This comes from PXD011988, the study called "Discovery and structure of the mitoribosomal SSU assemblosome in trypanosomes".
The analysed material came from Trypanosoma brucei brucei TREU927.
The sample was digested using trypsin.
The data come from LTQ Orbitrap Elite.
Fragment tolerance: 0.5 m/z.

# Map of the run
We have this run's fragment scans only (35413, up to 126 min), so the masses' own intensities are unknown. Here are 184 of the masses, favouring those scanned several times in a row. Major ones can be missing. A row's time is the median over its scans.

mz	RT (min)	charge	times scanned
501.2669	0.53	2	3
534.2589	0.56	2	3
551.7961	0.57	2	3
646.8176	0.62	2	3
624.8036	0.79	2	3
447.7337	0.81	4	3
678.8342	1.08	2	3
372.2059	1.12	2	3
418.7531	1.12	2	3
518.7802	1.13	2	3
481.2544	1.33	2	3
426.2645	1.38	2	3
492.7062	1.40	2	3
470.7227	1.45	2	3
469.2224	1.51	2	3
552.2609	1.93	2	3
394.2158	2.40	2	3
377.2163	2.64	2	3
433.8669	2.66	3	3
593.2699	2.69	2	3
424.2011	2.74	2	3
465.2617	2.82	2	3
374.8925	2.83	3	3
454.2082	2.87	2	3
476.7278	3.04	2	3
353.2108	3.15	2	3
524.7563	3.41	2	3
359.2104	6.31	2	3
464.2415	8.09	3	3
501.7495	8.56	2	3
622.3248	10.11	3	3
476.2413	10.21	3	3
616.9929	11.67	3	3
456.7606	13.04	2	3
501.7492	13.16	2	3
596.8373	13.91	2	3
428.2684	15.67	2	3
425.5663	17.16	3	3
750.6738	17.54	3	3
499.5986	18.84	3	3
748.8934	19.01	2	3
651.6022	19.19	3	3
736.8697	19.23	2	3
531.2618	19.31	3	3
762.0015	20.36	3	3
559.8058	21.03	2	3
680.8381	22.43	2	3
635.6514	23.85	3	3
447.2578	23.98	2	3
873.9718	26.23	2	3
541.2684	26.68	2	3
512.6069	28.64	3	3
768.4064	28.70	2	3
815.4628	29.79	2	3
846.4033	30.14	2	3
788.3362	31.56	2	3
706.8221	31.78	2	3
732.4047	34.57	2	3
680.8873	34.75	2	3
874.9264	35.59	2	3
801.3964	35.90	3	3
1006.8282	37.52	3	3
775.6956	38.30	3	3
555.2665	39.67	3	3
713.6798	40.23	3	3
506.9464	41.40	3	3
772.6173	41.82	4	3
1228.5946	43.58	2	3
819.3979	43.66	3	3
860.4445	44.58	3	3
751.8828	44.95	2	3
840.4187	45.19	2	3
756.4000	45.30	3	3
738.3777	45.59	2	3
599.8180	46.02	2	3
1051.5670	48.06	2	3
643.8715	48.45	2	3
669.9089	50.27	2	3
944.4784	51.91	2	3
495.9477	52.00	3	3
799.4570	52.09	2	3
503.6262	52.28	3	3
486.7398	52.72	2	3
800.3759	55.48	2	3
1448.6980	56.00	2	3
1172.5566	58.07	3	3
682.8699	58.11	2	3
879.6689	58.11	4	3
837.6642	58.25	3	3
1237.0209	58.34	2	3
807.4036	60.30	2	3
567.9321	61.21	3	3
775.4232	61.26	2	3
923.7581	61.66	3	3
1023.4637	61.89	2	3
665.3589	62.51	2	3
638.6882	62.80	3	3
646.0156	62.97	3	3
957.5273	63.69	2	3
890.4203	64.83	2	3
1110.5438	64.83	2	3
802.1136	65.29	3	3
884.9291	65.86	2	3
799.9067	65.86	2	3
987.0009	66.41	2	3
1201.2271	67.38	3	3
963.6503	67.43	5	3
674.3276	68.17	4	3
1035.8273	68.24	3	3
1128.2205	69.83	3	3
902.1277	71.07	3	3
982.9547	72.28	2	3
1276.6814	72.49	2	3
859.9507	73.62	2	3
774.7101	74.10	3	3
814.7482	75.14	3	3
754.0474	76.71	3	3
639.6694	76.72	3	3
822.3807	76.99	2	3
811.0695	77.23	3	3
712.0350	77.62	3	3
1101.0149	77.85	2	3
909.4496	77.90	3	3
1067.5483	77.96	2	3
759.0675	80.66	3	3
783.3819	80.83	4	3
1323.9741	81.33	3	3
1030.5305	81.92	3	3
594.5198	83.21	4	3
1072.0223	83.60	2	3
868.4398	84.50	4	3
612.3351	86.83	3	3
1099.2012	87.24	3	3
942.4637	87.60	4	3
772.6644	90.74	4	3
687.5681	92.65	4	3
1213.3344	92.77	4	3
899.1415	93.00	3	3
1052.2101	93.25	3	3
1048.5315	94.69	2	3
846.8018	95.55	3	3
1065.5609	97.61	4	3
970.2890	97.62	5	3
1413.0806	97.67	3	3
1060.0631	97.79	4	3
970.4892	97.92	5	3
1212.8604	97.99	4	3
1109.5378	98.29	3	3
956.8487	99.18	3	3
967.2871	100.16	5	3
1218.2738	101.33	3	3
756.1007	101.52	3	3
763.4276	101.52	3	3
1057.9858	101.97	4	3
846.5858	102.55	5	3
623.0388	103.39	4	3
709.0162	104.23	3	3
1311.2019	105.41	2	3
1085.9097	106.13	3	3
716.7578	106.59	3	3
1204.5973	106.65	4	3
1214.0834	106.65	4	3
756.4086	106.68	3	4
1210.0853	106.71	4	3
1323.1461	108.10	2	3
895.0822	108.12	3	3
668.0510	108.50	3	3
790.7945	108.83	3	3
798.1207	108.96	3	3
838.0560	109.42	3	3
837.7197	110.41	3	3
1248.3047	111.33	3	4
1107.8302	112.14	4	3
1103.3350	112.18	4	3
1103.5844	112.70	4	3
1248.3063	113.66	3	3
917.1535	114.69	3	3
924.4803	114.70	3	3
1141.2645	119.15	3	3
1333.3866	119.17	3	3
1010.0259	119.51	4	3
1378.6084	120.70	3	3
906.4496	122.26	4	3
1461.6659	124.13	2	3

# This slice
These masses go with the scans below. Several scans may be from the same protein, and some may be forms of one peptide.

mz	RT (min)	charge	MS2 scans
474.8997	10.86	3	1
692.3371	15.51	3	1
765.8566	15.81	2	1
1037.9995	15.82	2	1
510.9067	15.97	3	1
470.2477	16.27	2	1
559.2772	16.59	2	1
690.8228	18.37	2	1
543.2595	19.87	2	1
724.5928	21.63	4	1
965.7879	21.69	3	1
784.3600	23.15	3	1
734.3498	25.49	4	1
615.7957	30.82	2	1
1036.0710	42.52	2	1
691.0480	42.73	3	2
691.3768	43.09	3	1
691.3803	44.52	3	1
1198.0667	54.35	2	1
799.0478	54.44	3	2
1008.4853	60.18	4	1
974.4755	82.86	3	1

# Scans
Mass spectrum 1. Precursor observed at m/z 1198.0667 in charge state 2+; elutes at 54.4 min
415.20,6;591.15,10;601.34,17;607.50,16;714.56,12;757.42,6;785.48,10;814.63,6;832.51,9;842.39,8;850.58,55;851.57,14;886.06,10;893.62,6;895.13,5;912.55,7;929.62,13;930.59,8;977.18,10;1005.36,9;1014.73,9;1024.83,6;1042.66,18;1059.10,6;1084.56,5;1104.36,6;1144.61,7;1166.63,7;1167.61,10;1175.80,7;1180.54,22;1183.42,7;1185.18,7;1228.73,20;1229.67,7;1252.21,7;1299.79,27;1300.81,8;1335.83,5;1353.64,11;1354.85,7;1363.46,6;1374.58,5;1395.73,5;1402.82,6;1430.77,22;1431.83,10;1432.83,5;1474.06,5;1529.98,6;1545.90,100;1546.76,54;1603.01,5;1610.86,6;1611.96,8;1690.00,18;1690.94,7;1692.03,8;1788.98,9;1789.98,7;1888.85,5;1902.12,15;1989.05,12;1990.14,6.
Matched peaks: {"b3": 415.20, "b5": 601.34, "y5": 607.50, "b6": 714.56, "a7": 757.42, "b7": 785.48, "a8": 814.63, "y8-H2O or y16-H2O++": 832.51, "y8": 850.58, "y8 M+1": 851.57, "b17-H2O++": 886.06, "b17++": 895.13, "b9-NH3": 912.55, "b9": 929.62, "b9 M+1": 930.59, "a10": 1014.73, "b10": 1042.66, "y11": 1167.61, "b11": 1228.73, "b11 M+1": 1229.67, "b12": 1299.79, "b12 M+1": 1300.81, "y12-H2O": 1335.83, "y12": 1353.64, "a13": 1402.82, "b13": 1430.77, "b13 M+1": 1431.83, "b14": 1545.90, "b14 M+1": 1546.76, "b15": 1603.01, "y15": 1610.86, "b17": 1788.98, "b17 M+1": 1789.98, "b18": 1902.12, "b19": 1989.05, "b19 M+1": 1990.14}
Best candidate: REEGEIAGSLWAMDGGELSYPK
Reliability: 0.99
From: PROP1-like PPR domain-containing protein (TB927.1.2990, Q4GYS4)

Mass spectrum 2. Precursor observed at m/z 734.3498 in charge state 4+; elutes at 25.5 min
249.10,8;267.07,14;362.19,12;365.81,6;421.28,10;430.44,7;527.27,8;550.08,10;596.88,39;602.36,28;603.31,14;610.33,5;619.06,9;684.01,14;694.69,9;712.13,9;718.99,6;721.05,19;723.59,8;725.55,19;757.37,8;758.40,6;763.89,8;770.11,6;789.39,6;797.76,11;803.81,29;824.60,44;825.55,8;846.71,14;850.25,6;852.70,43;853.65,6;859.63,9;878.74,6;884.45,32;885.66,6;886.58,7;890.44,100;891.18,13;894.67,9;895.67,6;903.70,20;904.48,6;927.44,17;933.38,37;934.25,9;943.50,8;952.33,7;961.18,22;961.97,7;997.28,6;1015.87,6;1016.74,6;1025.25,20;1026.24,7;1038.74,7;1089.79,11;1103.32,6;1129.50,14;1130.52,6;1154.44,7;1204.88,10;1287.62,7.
Matched peaks: {"b2-H2O": 249.10, "b2": 267.07, "b3-H2O": 362.19, "y6++": 365.81, "y7++": 430.44, "b4": 527.27, "y14+++": 550.08, "y16-H2O+++": 596.88, "y5": 602.36, "y5 M+1": 603.31, "b5-H2O": 610.33, "y10++": 619.06, "b13-H2O++ or y19+++": 684.01, "y12++": 712.13, "b6": 757.37, "y14++": 824.60, "b16++": 850.25, "y23+++": 852.70, "y7 or b23+++": 859.63, "b7": 886.58, "y24+++": 890.44, "y16-H2O++": 894.67, "y16++": 903.70, "y25+++": 933.38, "b8": 943.50, "y17++": 961.18, "y19++": 1025.25, "b19++": 1038.74, "y20++": 1089.79, "b20++": 1103.32, "b10": 1129.50, "b10 M+1": 1130.52, "y22++": 1204.88, "b12": 1287.62}
Best candidate: HELFTEEGADGTPKGETFEEKNEALR
Reliability: 0.99
From: PROP1-like PPR domain-containing protein (TB927.1.2990, Q4GYS4)

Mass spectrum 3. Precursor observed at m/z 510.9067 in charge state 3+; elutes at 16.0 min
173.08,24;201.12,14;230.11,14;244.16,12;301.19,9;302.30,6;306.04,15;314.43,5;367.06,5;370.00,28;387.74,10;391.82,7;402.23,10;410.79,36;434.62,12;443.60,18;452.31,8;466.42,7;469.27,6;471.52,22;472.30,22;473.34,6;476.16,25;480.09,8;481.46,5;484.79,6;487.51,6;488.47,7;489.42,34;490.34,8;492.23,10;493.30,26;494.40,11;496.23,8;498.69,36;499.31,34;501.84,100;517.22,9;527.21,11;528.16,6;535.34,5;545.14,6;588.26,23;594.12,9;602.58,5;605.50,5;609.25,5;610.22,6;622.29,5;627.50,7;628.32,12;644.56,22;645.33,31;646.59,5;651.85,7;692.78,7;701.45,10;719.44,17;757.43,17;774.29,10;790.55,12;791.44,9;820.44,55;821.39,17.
Compared with scan 2, this peptide measures about 1403.67 Da lighter. Shared peaks include scan 2's b4 and b6. Shifted by that mass, divided by the ion's charge: scan 2's y20++ to 387.74 (y8++ here).
Matched peaks: {"y3++": 173.08, "y2": 244.16, "y8++": 387.74, "y4": 402.23, "y9++": 452.31, "b8++": 472.30, "b9-H2O++": 498.69, "y5": 517.22, "b4": 527.21, "y6": 588.26, "b5-H2O": 610.22, "b5": 628.32, "b12++": 644.56, "y7": 645.33, "b13++": 692.78, "b6": 757.43, "y8": 774.29}
Best candidate: HELFTEEGADGTPK
Reliability: 0.99
From: PROP1-like PPR domain-containing protein (TB927.1.2990, Q4GYS4)

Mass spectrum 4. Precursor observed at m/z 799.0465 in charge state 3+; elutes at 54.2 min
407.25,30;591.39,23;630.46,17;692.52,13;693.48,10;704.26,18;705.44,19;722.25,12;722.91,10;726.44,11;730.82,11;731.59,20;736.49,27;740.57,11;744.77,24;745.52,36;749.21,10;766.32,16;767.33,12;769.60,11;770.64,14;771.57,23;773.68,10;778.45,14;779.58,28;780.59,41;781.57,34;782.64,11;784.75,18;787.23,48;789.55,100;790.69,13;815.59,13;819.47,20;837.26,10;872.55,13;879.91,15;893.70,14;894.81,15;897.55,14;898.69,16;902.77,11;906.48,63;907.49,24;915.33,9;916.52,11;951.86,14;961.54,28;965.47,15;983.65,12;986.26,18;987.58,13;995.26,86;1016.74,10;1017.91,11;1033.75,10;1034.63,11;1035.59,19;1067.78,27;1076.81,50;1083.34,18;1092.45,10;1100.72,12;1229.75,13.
Matched peaks: {"y3": 407.25, "y6": 736.49, "b14++": 773.68, "b17++": 894.81, "y9": 965.47, "b19++": 995.26, "b20++": 1076.81}
Best candidate: REEGEIAGSLWAMDGGELSYPK
Reliability: 0.90
From: PROP1-like PPR domain-containing protein (TB927.1.2990, Q4GYS4)

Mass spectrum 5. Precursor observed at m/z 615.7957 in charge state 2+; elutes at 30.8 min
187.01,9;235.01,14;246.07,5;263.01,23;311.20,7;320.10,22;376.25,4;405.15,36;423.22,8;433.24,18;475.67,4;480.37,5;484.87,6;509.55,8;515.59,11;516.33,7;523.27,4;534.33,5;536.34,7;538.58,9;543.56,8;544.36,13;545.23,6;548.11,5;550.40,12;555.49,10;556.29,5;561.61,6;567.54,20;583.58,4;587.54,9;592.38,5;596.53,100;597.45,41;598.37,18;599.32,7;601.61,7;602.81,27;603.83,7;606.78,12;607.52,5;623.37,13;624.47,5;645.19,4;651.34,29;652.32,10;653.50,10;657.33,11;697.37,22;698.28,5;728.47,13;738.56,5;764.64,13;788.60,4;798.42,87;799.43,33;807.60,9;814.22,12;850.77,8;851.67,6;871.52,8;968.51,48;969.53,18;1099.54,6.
Matched peaks: {"a2": 235.01, "b2-NH3": 246.07, "b2": 263.01, "b3": 320.10, "y3": 376.25, "a4": 405.15, "b4": 433.24, "y9++": 484.87, "b5-H2O": 516.33, "y4": 523.27, "b5": 534.33, "y10++": 550.40, "y5-H2O": 592.38, "prec-H2O++": 606.78, "y6": 697.37, "y6 M+1": 698.28, "y7": 798.42, "y7 M+1": 799.43, "y9": 968.51, "y9 M+1": 969.53, "y10": 1099.54}
Best candidate: MMGITSSFQTK
Reliability: 0.99
From: PROP1-like PPR domain-containing protein (TB927.1.2990, Q4GYS4)

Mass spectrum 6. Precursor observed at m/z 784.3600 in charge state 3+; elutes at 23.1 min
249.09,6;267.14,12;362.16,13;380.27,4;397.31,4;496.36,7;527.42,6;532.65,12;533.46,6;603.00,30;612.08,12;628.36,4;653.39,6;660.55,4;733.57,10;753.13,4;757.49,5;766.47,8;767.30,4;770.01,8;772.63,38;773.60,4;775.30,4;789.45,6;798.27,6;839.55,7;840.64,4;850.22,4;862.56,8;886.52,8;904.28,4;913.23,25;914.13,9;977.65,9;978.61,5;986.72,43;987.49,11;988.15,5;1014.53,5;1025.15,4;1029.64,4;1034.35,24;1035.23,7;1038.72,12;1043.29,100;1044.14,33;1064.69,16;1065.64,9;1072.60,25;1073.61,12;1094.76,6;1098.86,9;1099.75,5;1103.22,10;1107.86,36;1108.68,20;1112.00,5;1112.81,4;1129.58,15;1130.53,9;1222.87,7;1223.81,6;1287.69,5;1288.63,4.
Compared with scan 2, the neutral mass is about 583.31 Da lighter. The peaks in common include scan 2's b4, b6, b7, b10, b12, b16++, b19++ and b20++. Moved by the same mass, divided by the ion's charge: scan 2's y16++ to 612.08 (y11++ here), y19++ to 733.57 (y14++ here), y20++ to 798.27 (y15++ here), y22++ to 913.23 (y17++ here).
Matched peaks: {"b2-H2O": 249.09, "b2": 267.14, "b3-H2O": 362.16, "b3": 380.27, "b4": 527.42, "y15+++ or y9++": 532.65, "y11-H2O++ or y17-H2O+++": 603.00, "y11++": 612.08, "b5": 628.36, "y5": 653.39, "y14++": 733.57, "b6": 757.49, "y15++": 798.27, "y7": 839.55, "y7 M+1": 840.64, "b16++": 850.22, "y16++": 862.56, "b7": 886.52, "y17++": 913.23, "y18-H2O++": 977.65, "y18++": 986.72, "b9": 1014.53, "y19-H2O++": 1034.35, "b19++": 1038.72, "y19++": 1043.29, "y9": 1064.69, "y9 M+1": 1065.64, "y20-H2O++": 1098.86, "b20++": 1103.22, "y20++": 1107.86, "b10": 1129.58, "b10 M+1": 1130.53, "y11": 1222.87, "y11 M+1": 1223.81, "b12": 1287.69, "b12 M+1": 1288.63}
Best candidate: HELFTEEGADGTPKGETFEEK
Reliability: 0.99
From: PROP1-like PPR domain-containing protein (TB927.1.2990, Q4GYS4)

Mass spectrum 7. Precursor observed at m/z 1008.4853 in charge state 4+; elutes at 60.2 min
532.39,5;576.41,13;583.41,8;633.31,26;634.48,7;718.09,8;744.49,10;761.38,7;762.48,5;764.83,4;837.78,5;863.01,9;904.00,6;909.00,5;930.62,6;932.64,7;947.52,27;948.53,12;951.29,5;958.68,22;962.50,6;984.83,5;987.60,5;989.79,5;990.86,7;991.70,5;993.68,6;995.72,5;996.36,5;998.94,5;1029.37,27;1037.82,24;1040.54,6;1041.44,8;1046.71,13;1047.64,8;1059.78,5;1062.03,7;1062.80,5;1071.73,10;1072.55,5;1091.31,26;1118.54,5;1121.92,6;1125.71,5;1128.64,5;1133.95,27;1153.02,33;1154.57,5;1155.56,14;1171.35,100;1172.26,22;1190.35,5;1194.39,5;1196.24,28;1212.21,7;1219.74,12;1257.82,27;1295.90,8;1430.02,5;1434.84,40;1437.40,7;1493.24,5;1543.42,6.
Matched peaks: {"b9++": 532.39, "y5": 576.41, "y6": 633.31, "y6 M+1": 634.48, "b6": 744.49, "y7": 761.38, "y8": 947.52, "y8 M+1": 948.53, "b19++": 1037.82, "y9": 1046.71, "y9 M+1": 1047.64, "b31+++": 1133.95, "b32+++": 1153.02, "b22++": 1171.35, "b23++": 1219.74}
Best candidate: NFPDNRFDGGQLKPESEAAPAVPFSAELVWQGEANDK
Reliability: 0.90
From: PROP1-like PPR domain-containing protein (TB927.1.2990, Q4GYS4)

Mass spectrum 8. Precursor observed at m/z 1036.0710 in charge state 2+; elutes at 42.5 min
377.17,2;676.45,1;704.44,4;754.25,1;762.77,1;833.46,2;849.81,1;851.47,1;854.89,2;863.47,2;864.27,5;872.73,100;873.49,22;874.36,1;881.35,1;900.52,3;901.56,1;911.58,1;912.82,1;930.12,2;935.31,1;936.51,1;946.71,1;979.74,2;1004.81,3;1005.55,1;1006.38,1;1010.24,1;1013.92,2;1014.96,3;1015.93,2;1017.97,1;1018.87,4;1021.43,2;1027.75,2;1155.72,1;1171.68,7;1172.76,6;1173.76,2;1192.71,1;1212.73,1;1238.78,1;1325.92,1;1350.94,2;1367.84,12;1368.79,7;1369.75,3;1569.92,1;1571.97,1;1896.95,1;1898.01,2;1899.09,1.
Matched peaks: {"b6": 704.44, "y8": 833.46, "y16++": 872.73, "b8": 900.52, "b8 M+1": 901.56, "b9-H2O": 979.74, "y11": 1171.68, "y11 M+1": 1172.76, "y13": 1367.84, "y13 M+1": 1368.79}
Best candidate: VLDGYRPVPQLSTLGNSVR
Reliability: 0.99
From: PROP1-like PPR domain-containing protein (TB927.1.2990, Q4GYS4)

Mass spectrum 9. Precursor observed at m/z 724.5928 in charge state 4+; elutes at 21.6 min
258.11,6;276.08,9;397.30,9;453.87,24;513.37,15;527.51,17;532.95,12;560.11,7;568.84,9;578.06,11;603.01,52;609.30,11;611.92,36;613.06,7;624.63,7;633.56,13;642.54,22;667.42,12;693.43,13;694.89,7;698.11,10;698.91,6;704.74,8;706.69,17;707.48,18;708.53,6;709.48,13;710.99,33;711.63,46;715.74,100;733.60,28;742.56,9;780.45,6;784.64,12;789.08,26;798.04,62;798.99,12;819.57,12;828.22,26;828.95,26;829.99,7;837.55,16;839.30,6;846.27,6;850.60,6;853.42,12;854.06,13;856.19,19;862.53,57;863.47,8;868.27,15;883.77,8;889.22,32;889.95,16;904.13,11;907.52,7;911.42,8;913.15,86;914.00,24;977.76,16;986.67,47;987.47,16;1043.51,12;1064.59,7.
Against scan 6, this peptide measures about 544.28 Da heavier. Recurring here: that scan's y7, y9, y11++, y14++, y15++, y16++, y17++ and y18++.
Matched peaks: {"y2-H2O": 258.11, "y2": 276.08, "y9++": 532.95, "y11++": 611.92, "y13++": 704.74, "b12++": 715.74, "y14++": 733.60, "y21+++": 784.64, "y15++": 798.04, "b15++": 837.55, "y7": 839.30, "y16++": 862.53, "y24+++": 889.22, "y17++": 913.15, "y18++": 986.67, "y9": 1064.59}
Best candidate: ETVSKHELFTEEGADGTPKGETFEEK
Reliability: 0.99
From: PROP1-like PPR domain-containing protein (TB927.1.2990, Q4GYS4)

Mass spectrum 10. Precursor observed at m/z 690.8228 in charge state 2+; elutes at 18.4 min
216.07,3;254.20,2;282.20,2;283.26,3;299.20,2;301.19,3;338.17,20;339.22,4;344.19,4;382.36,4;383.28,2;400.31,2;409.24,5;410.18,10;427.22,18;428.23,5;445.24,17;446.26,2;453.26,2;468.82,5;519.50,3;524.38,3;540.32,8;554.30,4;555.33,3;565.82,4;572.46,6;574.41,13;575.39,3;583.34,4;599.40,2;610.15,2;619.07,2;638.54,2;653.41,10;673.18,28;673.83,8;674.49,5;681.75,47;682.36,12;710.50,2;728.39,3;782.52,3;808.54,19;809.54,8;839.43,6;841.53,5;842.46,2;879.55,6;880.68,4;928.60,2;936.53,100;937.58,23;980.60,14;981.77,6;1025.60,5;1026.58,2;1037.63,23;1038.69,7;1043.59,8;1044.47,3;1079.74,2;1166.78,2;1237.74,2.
Matched peaks: {"b3": 216.07, "y2": 338.17, "b4": 344.19, "b5-H2O": 427.22, "b5": 445.24, "b5 M+1": 446.26, "y3": 453.26, "y8++": 468.82, "y9++": 519.50, "b6-H2O": 524.38, "y4": 540.32, "y10-H2O++": 574.41, "y10++": 583.34, "b7": 599.40, "y11++": 619.07, "y5": 653.41, "prec-H2O++": 681.75, "b8-H2O": 710.50, "b8": 728.39, "y6": 782.52, "y7": 839.43, "b9": 841.53, "b9 M+1": 842.46, "b10": 928.60, "y8": 936.53, "y8 M+1": 937.58, "b11-H2O": 1025.60, "y9": 1037.63, "y9 M+1": 1038.69, "b11": 1043.59, "b11 M+1": 1044.47}
Best candidate: SGAQTPGELSDYR
Reliability: 0.99
From: PROP1-like PPR domain-containing protein (TB927.1.2990, Q4GYS4)

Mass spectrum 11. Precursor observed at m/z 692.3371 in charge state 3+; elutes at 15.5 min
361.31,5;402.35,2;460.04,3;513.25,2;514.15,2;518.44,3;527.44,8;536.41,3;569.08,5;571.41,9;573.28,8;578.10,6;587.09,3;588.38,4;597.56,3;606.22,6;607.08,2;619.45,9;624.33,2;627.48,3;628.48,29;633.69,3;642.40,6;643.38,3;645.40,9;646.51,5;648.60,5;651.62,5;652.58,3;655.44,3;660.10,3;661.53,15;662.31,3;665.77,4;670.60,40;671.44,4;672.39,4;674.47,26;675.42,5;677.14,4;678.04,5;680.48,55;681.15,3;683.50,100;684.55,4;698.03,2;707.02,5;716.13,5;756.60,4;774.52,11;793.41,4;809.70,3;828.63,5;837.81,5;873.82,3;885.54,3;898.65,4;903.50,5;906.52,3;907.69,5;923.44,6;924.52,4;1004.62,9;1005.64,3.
Against scan 3, the neutral mass is about 544.29 Da heavier. Shared peaks include scan 3's y4, y6, y7 and y8.
Matched peaks: {"y4": 402.35, "y6-NH3": 571.41, "y6": 588.38, "y7-NH3": 628.48, "y7": 645.40, "y8": 774.52, "y9": 903.50, "y10": 1004.62, "y10 M+1": 1005.64}
Best candidate: ETVSKHELFTEEGADGTPK
Reliability: 0.99
From: PROP1-like PPR domain-containing protein (TB927.1.2990, Q4GYS4)

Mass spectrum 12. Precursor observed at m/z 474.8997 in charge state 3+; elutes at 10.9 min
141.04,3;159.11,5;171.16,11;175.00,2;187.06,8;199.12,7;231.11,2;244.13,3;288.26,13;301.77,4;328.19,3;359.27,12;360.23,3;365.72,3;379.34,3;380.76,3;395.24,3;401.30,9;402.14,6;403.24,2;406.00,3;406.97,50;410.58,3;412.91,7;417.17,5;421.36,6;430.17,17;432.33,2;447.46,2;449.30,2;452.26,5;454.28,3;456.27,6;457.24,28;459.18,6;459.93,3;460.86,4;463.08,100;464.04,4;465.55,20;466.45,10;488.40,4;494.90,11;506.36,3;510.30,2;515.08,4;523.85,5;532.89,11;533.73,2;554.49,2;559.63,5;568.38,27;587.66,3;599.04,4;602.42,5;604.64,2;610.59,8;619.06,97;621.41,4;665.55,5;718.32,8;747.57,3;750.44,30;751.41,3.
Relative to scan 2, this peptide measures about 1511.69 Da lighter. Shared peaks include that scan's y5, y7++ and y10++.
Matched peaks: {"a2": 159.11, "b2": 187.06, "y2": 288.26, "y3": 359.27, "y3 M+1": 360.23, "y7++": 430.17, "y4": 488.40, "y8++": 494.90, "b9++": 532.89, "y9++ or b10++": 568.38, "y5": 602.42, "y10++": 619.06}
Best candidate: GETFEEKNEALR
Reliability: 0.99
From: PROP1-like PPR domain-containing protein (TB927.1.2990, Q4GYS4)

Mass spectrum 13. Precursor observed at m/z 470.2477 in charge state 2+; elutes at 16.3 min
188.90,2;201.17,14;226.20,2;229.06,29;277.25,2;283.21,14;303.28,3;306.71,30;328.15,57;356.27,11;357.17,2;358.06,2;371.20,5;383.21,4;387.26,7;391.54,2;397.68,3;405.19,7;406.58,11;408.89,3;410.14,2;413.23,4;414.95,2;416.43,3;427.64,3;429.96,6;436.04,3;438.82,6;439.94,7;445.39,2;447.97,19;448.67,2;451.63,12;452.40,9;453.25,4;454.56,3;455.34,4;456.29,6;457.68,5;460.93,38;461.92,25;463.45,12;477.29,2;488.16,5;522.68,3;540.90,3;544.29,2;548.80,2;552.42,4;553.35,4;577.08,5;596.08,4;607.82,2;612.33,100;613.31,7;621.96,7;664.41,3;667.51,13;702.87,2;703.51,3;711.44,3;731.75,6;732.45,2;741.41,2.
Matched peaks: {"a2": 201.17, "b2": 229.06, "y5++": 306.71, "b3": 328.15, "y6++": 356.27, "y3": 387.26, "prec-H2O++": 460.93, "y5": 612.33, "y5 M+1": 613.31, "y6": 711.44}
Best candidate: DLVPQPDR
Reliability: 0.85
Close rivals: something unlisted, 0.15
From: PROP1-like PPR domain-containing protein (TB927.1.2990, Q4GYS4)

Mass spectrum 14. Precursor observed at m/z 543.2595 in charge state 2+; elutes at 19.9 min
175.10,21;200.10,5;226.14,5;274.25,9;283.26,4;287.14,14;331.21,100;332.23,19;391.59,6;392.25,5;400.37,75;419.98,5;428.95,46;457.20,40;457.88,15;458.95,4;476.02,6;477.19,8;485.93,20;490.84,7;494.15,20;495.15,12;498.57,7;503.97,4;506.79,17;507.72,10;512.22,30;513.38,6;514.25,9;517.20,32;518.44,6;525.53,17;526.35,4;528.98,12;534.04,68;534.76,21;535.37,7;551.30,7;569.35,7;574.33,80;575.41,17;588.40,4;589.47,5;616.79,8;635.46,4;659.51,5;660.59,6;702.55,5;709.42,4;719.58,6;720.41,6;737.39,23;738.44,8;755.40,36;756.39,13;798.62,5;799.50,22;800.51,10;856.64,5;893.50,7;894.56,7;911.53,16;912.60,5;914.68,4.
Matched peaks: {"y1": 175.10, "y2": 274.25, "b4": 287.14, "y3": 331.21, "y7++": 400.37, "y8++": 428.95, "y9++": 457.20, "y10++": 485.93, "b6-H2O": 494.15, "b6": 512.22, "b6 M+1": 513.38, "y4": 517.20, "prec-H2O++": 534.04, "b7-H2O": 551.30, "b7": 569.35, "y5": 574.33, "y5 M+1": 575.41, "b8-H2O": 737.39, "b8": 755.40, "b8 M+1": 756.39, "y7": 799.50, "y7 M+1": 800.51, "b10-H2O": 893.50, "b10": 911.53, "b10 M+1": 912.60}
Best candidate: DGGGPQGWGVR
Reliability: 0.99
From: PROP1-like PPR domain-containing protein (TB927.1.2990, Q4GYS4)

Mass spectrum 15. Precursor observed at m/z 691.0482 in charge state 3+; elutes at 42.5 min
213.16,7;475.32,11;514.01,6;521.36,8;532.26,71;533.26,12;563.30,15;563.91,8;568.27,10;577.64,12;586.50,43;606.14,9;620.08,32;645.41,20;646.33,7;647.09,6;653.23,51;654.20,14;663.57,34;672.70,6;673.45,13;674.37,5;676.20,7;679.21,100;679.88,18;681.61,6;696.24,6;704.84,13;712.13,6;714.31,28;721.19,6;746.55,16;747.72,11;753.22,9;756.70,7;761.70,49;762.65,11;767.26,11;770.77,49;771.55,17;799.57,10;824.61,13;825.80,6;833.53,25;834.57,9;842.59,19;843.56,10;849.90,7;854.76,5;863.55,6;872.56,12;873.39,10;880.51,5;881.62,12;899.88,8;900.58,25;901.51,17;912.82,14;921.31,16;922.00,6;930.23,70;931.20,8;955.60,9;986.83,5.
Matched peaks: {"b2": 213.16, "y4": 475.32, "y5": 532.26, "y5 M+1": 533.26, "b10++ or y15+++": 563.30, "y11++": 586.50, "b11++": 620.08, "y6": 645.41, "y6 M+1": 646.33, "b12++": 663.57, "b13++": 714.31, "y7": 746.55, "b14-H2O++": 761.70, "b14++": 770.77, "y8": 833.53, "y8 M+1": 834.57, "y16-H2O++": 863.55, "y16++ or a8": 872.56, "b17++": 899.88, "b8": 900.58, "b8 M+1": 901.51, "y17++": 930.23, "y18++": 986.83}
Best candidate: VLDGYRPVPQLSTLGNSVR
Reliability: 0.99
From: PROP1-like PPR domain-containing protein (TB927.1.2990, Q4GYS4)

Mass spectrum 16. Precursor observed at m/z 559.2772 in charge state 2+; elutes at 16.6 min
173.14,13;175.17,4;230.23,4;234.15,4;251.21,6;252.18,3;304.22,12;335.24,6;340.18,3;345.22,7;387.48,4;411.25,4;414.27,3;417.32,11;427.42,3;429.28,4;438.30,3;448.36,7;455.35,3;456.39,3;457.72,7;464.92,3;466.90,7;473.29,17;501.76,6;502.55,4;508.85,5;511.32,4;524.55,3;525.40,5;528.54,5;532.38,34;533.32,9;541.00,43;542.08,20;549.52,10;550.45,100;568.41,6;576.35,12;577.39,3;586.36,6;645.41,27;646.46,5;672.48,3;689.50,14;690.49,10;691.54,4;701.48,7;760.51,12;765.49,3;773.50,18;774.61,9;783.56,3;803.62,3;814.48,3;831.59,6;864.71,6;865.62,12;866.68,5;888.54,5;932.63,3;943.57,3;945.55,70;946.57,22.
Matched peaks: {"b2": 173.14, "y1": 175.17, "b3": 230.23, "y2": 304.22, "b4": 345.22, "y3": 417.32, "b5-H2O": 455.35, "b5": 473.29, "y9++": 508.85, "y4": 532.38, "y4 M+1": 533.32, "prec-H2O++": 550.45, "b6-H2O": 568.41, "b6": 586.36, "y5": 645.41, "y5 M+1": 646.46, "b7": 701.48, "y6": 773.50, "y6 M+1": 774.61, "b8": 814.48, "y7": 888.54, "b9": 943.57, "y8": 945.55, "y8 M+1": 946.57}
Best candidate: TAGDQLDIER
Reliability: 0.99
From: PROP1-like PPR domain-containing protein (TB927.1.2990, Q4GYS4)

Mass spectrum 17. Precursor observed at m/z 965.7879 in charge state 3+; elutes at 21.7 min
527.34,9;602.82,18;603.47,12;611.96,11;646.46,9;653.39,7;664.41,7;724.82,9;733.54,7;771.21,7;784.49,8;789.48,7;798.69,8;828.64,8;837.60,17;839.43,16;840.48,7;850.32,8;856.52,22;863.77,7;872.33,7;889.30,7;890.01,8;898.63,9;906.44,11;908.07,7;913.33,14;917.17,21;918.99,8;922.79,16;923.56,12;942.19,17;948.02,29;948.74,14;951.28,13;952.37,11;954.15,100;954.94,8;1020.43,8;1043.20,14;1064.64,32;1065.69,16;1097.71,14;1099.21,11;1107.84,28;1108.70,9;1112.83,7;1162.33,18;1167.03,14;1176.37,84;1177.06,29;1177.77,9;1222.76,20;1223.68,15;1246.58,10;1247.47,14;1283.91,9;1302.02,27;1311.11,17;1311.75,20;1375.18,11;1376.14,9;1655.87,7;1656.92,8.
The same neutral mass as scan 9, at another charge and at about the same time. The peaks in common include scan 9's b15++, y7, y9, y14++, y17++ and y24+++.
Matched peaks: {"b5-H2O or b9-H2O++": 527.34, "y5": 653.39, "b6-H2O": 664.41, "y14++": 733.54, "b14-H2O++": 771.21, "b15-H2O++": 828.64, "b15++": 837.60, "y7": 839.43, "y7 M+1": 840.48, "y23+++": 856.52, "y24+++": 889.30, "y17++": 913.33, "y19++": 1043.20, "y9": 1064.64, "y9 M+1": 1065.69, "y20++": 1107.84, "y21++": 1176.37, "y11": 1222.76, "y11 M+1": 1223.68, "b23++": 1246.58, "y23++": 1283.91, "b15-H2O": 1655.87, "b15-H2O M+1": 1656.92}
Best candidate: ETVSKHELFTEEGADGTPKGETFEEK
Reliability: 0.99
From: PROP1-like PPR domain-containing protein (TB927.1.2990, Q4GYS4)

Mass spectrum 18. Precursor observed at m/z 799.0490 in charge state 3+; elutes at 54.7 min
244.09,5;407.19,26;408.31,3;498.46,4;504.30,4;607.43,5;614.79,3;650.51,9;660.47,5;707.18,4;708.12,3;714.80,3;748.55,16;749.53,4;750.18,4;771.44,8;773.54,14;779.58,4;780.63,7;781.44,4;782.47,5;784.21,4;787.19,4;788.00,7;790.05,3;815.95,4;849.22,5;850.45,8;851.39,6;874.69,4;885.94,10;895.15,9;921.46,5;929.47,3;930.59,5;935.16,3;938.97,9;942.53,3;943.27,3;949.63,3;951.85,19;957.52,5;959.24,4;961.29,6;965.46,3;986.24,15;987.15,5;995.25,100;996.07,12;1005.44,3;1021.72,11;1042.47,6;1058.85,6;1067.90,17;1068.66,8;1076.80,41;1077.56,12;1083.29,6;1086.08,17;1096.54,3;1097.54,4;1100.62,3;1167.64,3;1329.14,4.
Same neutral mass as scan 1, at another charge and at about the same time. Shared peaks include scan 1's b9, b10, b17++, y5, y8 and y11.
Matched peaks: {"y2": 244.09, "y3": 407.19, "y3 M+1": 408.31, "y5": 607.43, "b11++": 614.79, "b12++": 650.51, "b14++": 773.54, "y8": 850.45, "b17-H2O++": 885.94, "b17++": 895.15, "b9": 929.47, "b18++": 951.85, "y9": 965.46, "b19-H2O++": 986.24, "b19++": 995.25, "b10": 1042.47, "b20-H2O++ or b20-NH3++": 1067.90, "b20++": 1076.80, "y10": 1096.54, "y11": 1167.64}
Best candidate: REEGEIAGSLWAMDGGELSYPK
Reliability: 0.99
From: PROP1-like PPR domain-containing protein (TB927.1.2990, Q4GYS4)

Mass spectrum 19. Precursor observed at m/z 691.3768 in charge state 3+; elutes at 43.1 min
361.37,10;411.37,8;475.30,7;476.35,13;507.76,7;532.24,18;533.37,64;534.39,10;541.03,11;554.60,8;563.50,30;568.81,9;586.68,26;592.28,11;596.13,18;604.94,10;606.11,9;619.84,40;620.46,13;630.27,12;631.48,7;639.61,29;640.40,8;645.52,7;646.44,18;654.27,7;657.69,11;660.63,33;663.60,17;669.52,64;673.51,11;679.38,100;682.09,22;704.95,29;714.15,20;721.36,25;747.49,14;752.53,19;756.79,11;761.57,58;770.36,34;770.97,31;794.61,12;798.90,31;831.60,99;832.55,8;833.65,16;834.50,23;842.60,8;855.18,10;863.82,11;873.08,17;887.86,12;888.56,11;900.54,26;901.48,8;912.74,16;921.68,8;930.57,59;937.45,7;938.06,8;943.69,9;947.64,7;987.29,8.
Against scan 15, this peptide measures about 0.99 Da heavier. Recurring here: that scan's b8, b11++, b12++, b13++, b14++, y17++ and y18++.
Matched peaks: {"y3": 361.37, "y4": 476.35, "y5": 533.37, "y5 M+1": 534.39, "b10-H2O++": 554.60, "b10++ or y15+++": 563.50, "b11++": 619.84, "y6": 646.44, "b12++": 663.60, "b13++": 714.15, "y7": 747.49, "b14-H2O++": 761.57, "b14++": 770.36, "b15++": 798.90, "y8": 834.50, "y16++": 873.08, "b8": 900.54, "b8 M+1": 901.48, "y17-H2O++": 921.68, "y17++": 930.57, "y9": 947.64, "y18++": 987.29}
Best candidate: VLDGYRPVPQLSTLGN[Deamidated]SVR
Reliability: 0.95
From: PROP1-like PPR domain-containing protein (TB927.1.2990, Q4GYS4)

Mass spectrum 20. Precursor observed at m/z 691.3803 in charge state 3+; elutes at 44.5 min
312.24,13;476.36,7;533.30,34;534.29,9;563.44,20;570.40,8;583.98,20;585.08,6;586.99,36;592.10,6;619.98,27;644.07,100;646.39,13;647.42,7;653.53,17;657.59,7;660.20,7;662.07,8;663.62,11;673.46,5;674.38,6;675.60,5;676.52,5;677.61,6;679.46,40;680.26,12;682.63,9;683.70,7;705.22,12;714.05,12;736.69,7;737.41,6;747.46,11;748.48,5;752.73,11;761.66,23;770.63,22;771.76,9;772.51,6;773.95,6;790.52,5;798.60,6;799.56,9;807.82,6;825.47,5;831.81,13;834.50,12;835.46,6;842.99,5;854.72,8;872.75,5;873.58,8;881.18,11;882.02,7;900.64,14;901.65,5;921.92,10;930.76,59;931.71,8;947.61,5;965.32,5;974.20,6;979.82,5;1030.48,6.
The same precursor as scan 19. The peaks in common include that scan's b14++, y4, y5, y6, y7, y8, y9 and y17++.
Matched peaks: {"y4": 476.36, "y5": 533.30, "y5 M+1": 534.29, "b10++ or y15+++": 563.44, "y11++": 586.99, "b11++": 619.98, "y6": 646.39, "b12++": 663.62, "b13++": 714.05, "y7": 747.46, "y7 M+1": 748.48, "b14-H2O++": 761.66, "b14++": 770.63, "y8": 834.50, "b8": 900.64, "b8 M+1": 901.65, "y17++": 930.76, "y9": 947.61}
Best candidate: VLDGYRPVPQLSTLGN[Deamidated]SVR
Reliability: 0.85
Close rivals: something unlisted, 0.15
From: PROP1-like PPR domain-containing protein (TB927.1.2990, Q4GYS4)

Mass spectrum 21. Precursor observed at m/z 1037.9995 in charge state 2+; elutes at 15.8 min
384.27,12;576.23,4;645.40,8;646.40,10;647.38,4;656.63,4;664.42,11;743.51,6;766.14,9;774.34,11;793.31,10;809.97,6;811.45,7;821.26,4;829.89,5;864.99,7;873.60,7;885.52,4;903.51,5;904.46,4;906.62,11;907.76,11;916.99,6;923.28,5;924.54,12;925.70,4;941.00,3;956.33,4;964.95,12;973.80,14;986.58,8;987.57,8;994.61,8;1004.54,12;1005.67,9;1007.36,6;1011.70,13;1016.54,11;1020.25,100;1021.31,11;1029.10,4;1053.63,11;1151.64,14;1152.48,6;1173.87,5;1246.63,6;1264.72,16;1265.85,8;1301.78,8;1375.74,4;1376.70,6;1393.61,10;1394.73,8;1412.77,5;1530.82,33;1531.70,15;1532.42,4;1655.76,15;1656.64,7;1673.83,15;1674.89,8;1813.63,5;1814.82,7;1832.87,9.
Same neutral mass as scan 11, in a different charge state and at about the same time. Recurring here: that scan's y7, y8, y9 and y10.
Matched peaks: {"y4-H2O": 384.27, "y11++": 576.23, "y7": 645.40, "b6-H2O": 664.42, "y14++": 766.14, "y8": 774.34, "b7-H2O": 793.31, "b7": 811.45, "y15++": 829.89, "y16++": 873.60, "y9-H2O": 885.52, "y9": 903.51, "y9 M+1": 904.46, "b8-H2O": 906.62, "b8": 924.54, "b8 M+1": 925.70, "y18++": 973.80, "y10-H2O": 986.58, "y10": 1004.54, "y10 M+1": 1005.67, "prec-H2O++": 1029.10, "b9-H2O": 1053.63, "y11": 1151.64, "y11 M+1": 1152.48, "y12-H2O": 1246.63, "y12": 1264.72, "y12 M+1": 1265.85, "b11": 1301.78, "y13-H2O": 1375.74, "y13-NH3": 1376.70, "y13": 1393.61, "y13 M+1": 1394.73, "b12-H2O": 1412.77, "y14": 1530.82, "y14 M+1": 1531.70, "b15-H2O": 1655.76, "b15-H2O M+1": 1656.64, "b15": 1673.83, "b15 M+1": 1674.89, "b17-NH3": 1814.82}
Best candidate: ETVSKHELFTEEGADGTPK
Reliability: 0.99
From: PROP1-like PPR domain-containing protein (TB927.1.2990, Q4GYS4)

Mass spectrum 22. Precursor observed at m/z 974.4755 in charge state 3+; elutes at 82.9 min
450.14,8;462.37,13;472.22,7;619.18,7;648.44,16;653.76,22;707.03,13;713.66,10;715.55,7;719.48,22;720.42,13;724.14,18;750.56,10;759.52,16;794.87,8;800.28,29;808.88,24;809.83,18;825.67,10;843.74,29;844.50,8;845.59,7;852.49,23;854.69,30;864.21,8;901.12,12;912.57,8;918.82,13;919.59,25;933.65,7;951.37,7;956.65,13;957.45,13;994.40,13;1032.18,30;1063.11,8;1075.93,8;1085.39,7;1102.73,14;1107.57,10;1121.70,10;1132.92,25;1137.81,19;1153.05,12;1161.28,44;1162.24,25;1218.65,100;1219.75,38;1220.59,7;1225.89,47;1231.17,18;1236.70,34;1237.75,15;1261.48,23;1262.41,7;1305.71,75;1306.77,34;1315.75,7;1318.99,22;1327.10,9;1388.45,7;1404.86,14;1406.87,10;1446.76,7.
Matched peaks: {"y3": 462.37, "b5": 472.22, "y4": 648.44, "y5": 719.48, "y5 M+1": 720.42, "b14++": 724.14, "b15-H2O++": 750.56, "b15++": 759.52, "y14++": 794.87, "b16++": 808.88, "y15++ or b17-H2O++": 843.74, "b17++": 852.49, "b18++": 901.12, "y7": 933.65, "y18++": 1032.18, "y19++": 1075.93, "b11": 1085.39, "y9": 1121.70, "y20++": 1132.92, "b23++": 1137.81, "y21++": 1161.28, "y10": 1218.65, "y10 M+1": 1219.75, "y22++": 1225.89, "b12": 1236.70, "b12 M+1": 1237.75, "y23++": 1261.48, "y11": 1305.71, "y11 M+1": 1306.77, "b13-H2O": 1315.75, "y24++": 1318.99, "b26++": 1388.45, "y12": 1404.86, "b14": 1446.76}
Best candidate: ADVDAEGNSILEPLAVSPTSTLAWWEK plus a sodium ion in place of a proton (+21.982 Da), site not determined
Reliability: 0.90
From: PROP1-like PPR domain-containing protein (TB927.1.2990, Q4GYS4)

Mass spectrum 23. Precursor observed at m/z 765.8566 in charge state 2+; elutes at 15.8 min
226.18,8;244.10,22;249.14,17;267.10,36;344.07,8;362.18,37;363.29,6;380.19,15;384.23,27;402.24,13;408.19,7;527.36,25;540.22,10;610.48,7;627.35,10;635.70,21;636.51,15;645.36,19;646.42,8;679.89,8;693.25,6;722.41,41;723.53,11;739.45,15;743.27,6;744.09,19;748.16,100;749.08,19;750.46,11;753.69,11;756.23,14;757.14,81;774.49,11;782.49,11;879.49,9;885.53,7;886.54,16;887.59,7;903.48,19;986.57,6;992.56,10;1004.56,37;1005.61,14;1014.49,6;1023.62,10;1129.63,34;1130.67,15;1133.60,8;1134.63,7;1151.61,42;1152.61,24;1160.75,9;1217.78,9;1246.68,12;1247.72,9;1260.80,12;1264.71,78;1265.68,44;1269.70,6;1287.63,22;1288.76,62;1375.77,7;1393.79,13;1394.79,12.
Same neutral mass as scan 3, in a different charge state and at about the same time. The peaks in common include that scan's b4, y2, y4, y7 and y8.
Matched peaks: {"y2-H2O": 226.18, "y2": 244.10, "b2-H2O": 249.14, "b2": 267.10, "b3-H2O": 362.18, "b3": 380.19, "y4-H2O": 384.23, "y4": 402.24, "b4": 527.36, "b5-H2O": 610.48, "y7-H2O": 627.35, "y7": 645.36, "y7 M+1": 646.42, "b6-H2O": 739.45, "prec-H2O++": 757.14, "y8": 774.49, "y9-H2O": 885.53, "b7": 886.54, "b7 M+1": 887.59, "y9": 903.48, "y10": 1004.56, "y10 M+1": 1005.61, "b9": 1014.49, "b10": 1129.63, "b10 M+1": 1130.67, "y11-H2O": 1133.60, "y11": 1151.61, "y11 M+1": 1152.61, "y12-H2O": 1246.68, "y12-H2O M+1": 1247.72, "y12": 1264.71, "y12 M+1": 1265.68, "b12-H2O": 1269.70, "b12": 1287.63, "y13-H2O": 1375.77, "y13": 1393.79, "y13 M+1": 1394.79}
Best candidate: HELFTEEGADGTPK
Reliability: 0.99
From: PROP1-like PPR domain-containing protein (TB927.1.2990, Q4GYS4)

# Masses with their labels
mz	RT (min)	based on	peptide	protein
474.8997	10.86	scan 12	GETFEEKNEALR	PROP1-like PPR domain-containing protein (Q4GYS4)
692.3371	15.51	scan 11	ETVSKHELFTEEGADGTPK	PROP1-like PPR domain-containing protein (Q4GYS4)
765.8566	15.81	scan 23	HELFTEEGADGTPK	PROP1-like PPR domain-containing protein (Q4GYS4)
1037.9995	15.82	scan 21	ETVSKHELFTEEGADGTPK	PROP1-like PPR domain-containing protein (Q4GYS4)
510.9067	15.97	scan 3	HELFTEEGADGTPK	PROP1-like PPR domain-containing protein (Q4GYS4)
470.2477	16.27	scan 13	DLVPQPDR	PROP1-like PPR domain-containing protein (Q4GYS4)
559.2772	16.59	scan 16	TAGDQLDIER	PROP1-like PPR domain-containing protein (Q4GYS4)
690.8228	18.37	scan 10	SGAQTPGELSDYR	PROP1-like PPR domain-containing protein (Q4GYS4)
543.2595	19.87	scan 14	DGGGPQGWGVR	PROP1-like PPR domain-containing protein (Q4GYS4)
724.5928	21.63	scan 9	ETVSKHELFTEEGADGTPKGETFEEK	PROP1-like PPR domain-containing protein (Q4GYS4)
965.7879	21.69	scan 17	ETVSKHELFTEEGADGTPKGETFEEK	PROP1-like PPR domain-containing protein (Q4GYS4)
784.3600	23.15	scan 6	HELFTEEGADGTPKGETFEEK	PROP1-like PPR domain-containing protein (Q4GYS4)
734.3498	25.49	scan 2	HELFTEEGADGTPKGETFEEKNEALR	PROP1-like PPR domain-containing protein (Q4GYS4)
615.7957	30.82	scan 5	MMGITSSFQTK	PROP1-like PPR domain-containing protein (Q4GYS4)
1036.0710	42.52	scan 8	VLDGYRPVPQLSTLGNSVR	PROP1-like PPR domain-containing protein (Q4GYS4)
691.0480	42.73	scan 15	VLDGYRPVPQLSTLGNSVR	PROP1-like PPR domain-containing protein (Q4GYS4)
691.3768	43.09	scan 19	VLDGYRPVPQLSTLGN[Deamidated]SVR	PROP1-like PPR domain-containing protein (Q4GYS4)
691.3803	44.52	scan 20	VLDGYRPVPQLSTLGN[Deamidated]SVR	PROP1-like PPR domain-containing protein (Q4GYS4)
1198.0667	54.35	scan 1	REEGEIAGSLWAMDGGELSYPK	PROP1-like PPR domain-containing protein (Q4GYS4)
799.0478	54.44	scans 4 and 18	REEGEIAGSLWAMDGGELSYPK	PROP1-like PPR domain-containing protein (Q4GYS4)
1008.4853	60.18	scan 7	NFPDNRFDGGQLKPESEAAPAVPFSAELVWQGEANDK	PROP1-like PPR domain-containing protein (Q4GYS4)
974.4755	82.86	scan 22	ADVDAEGNSILEPLAVSPTSTLAWWEK plus a sodium ion in place of a proton (+21.982 Da), site not determined	PROP1-like PPR domain-containing protein (Q4GYS4)

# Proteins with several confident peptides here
- Scans 1, 2, 3, 4, 5, 6, 7, 8, 9, 10, 11, 12, 13, 14, 15, 16, 17, 18, 19, 20, 21, 22 and 23: 15 peptides of PROP1-like PPR domain-containing protein (TB927.1.2990, Q4GYS4). These scans cover residues 663-689, 693-742, 751-783 and 798-876 of its 1024 residues.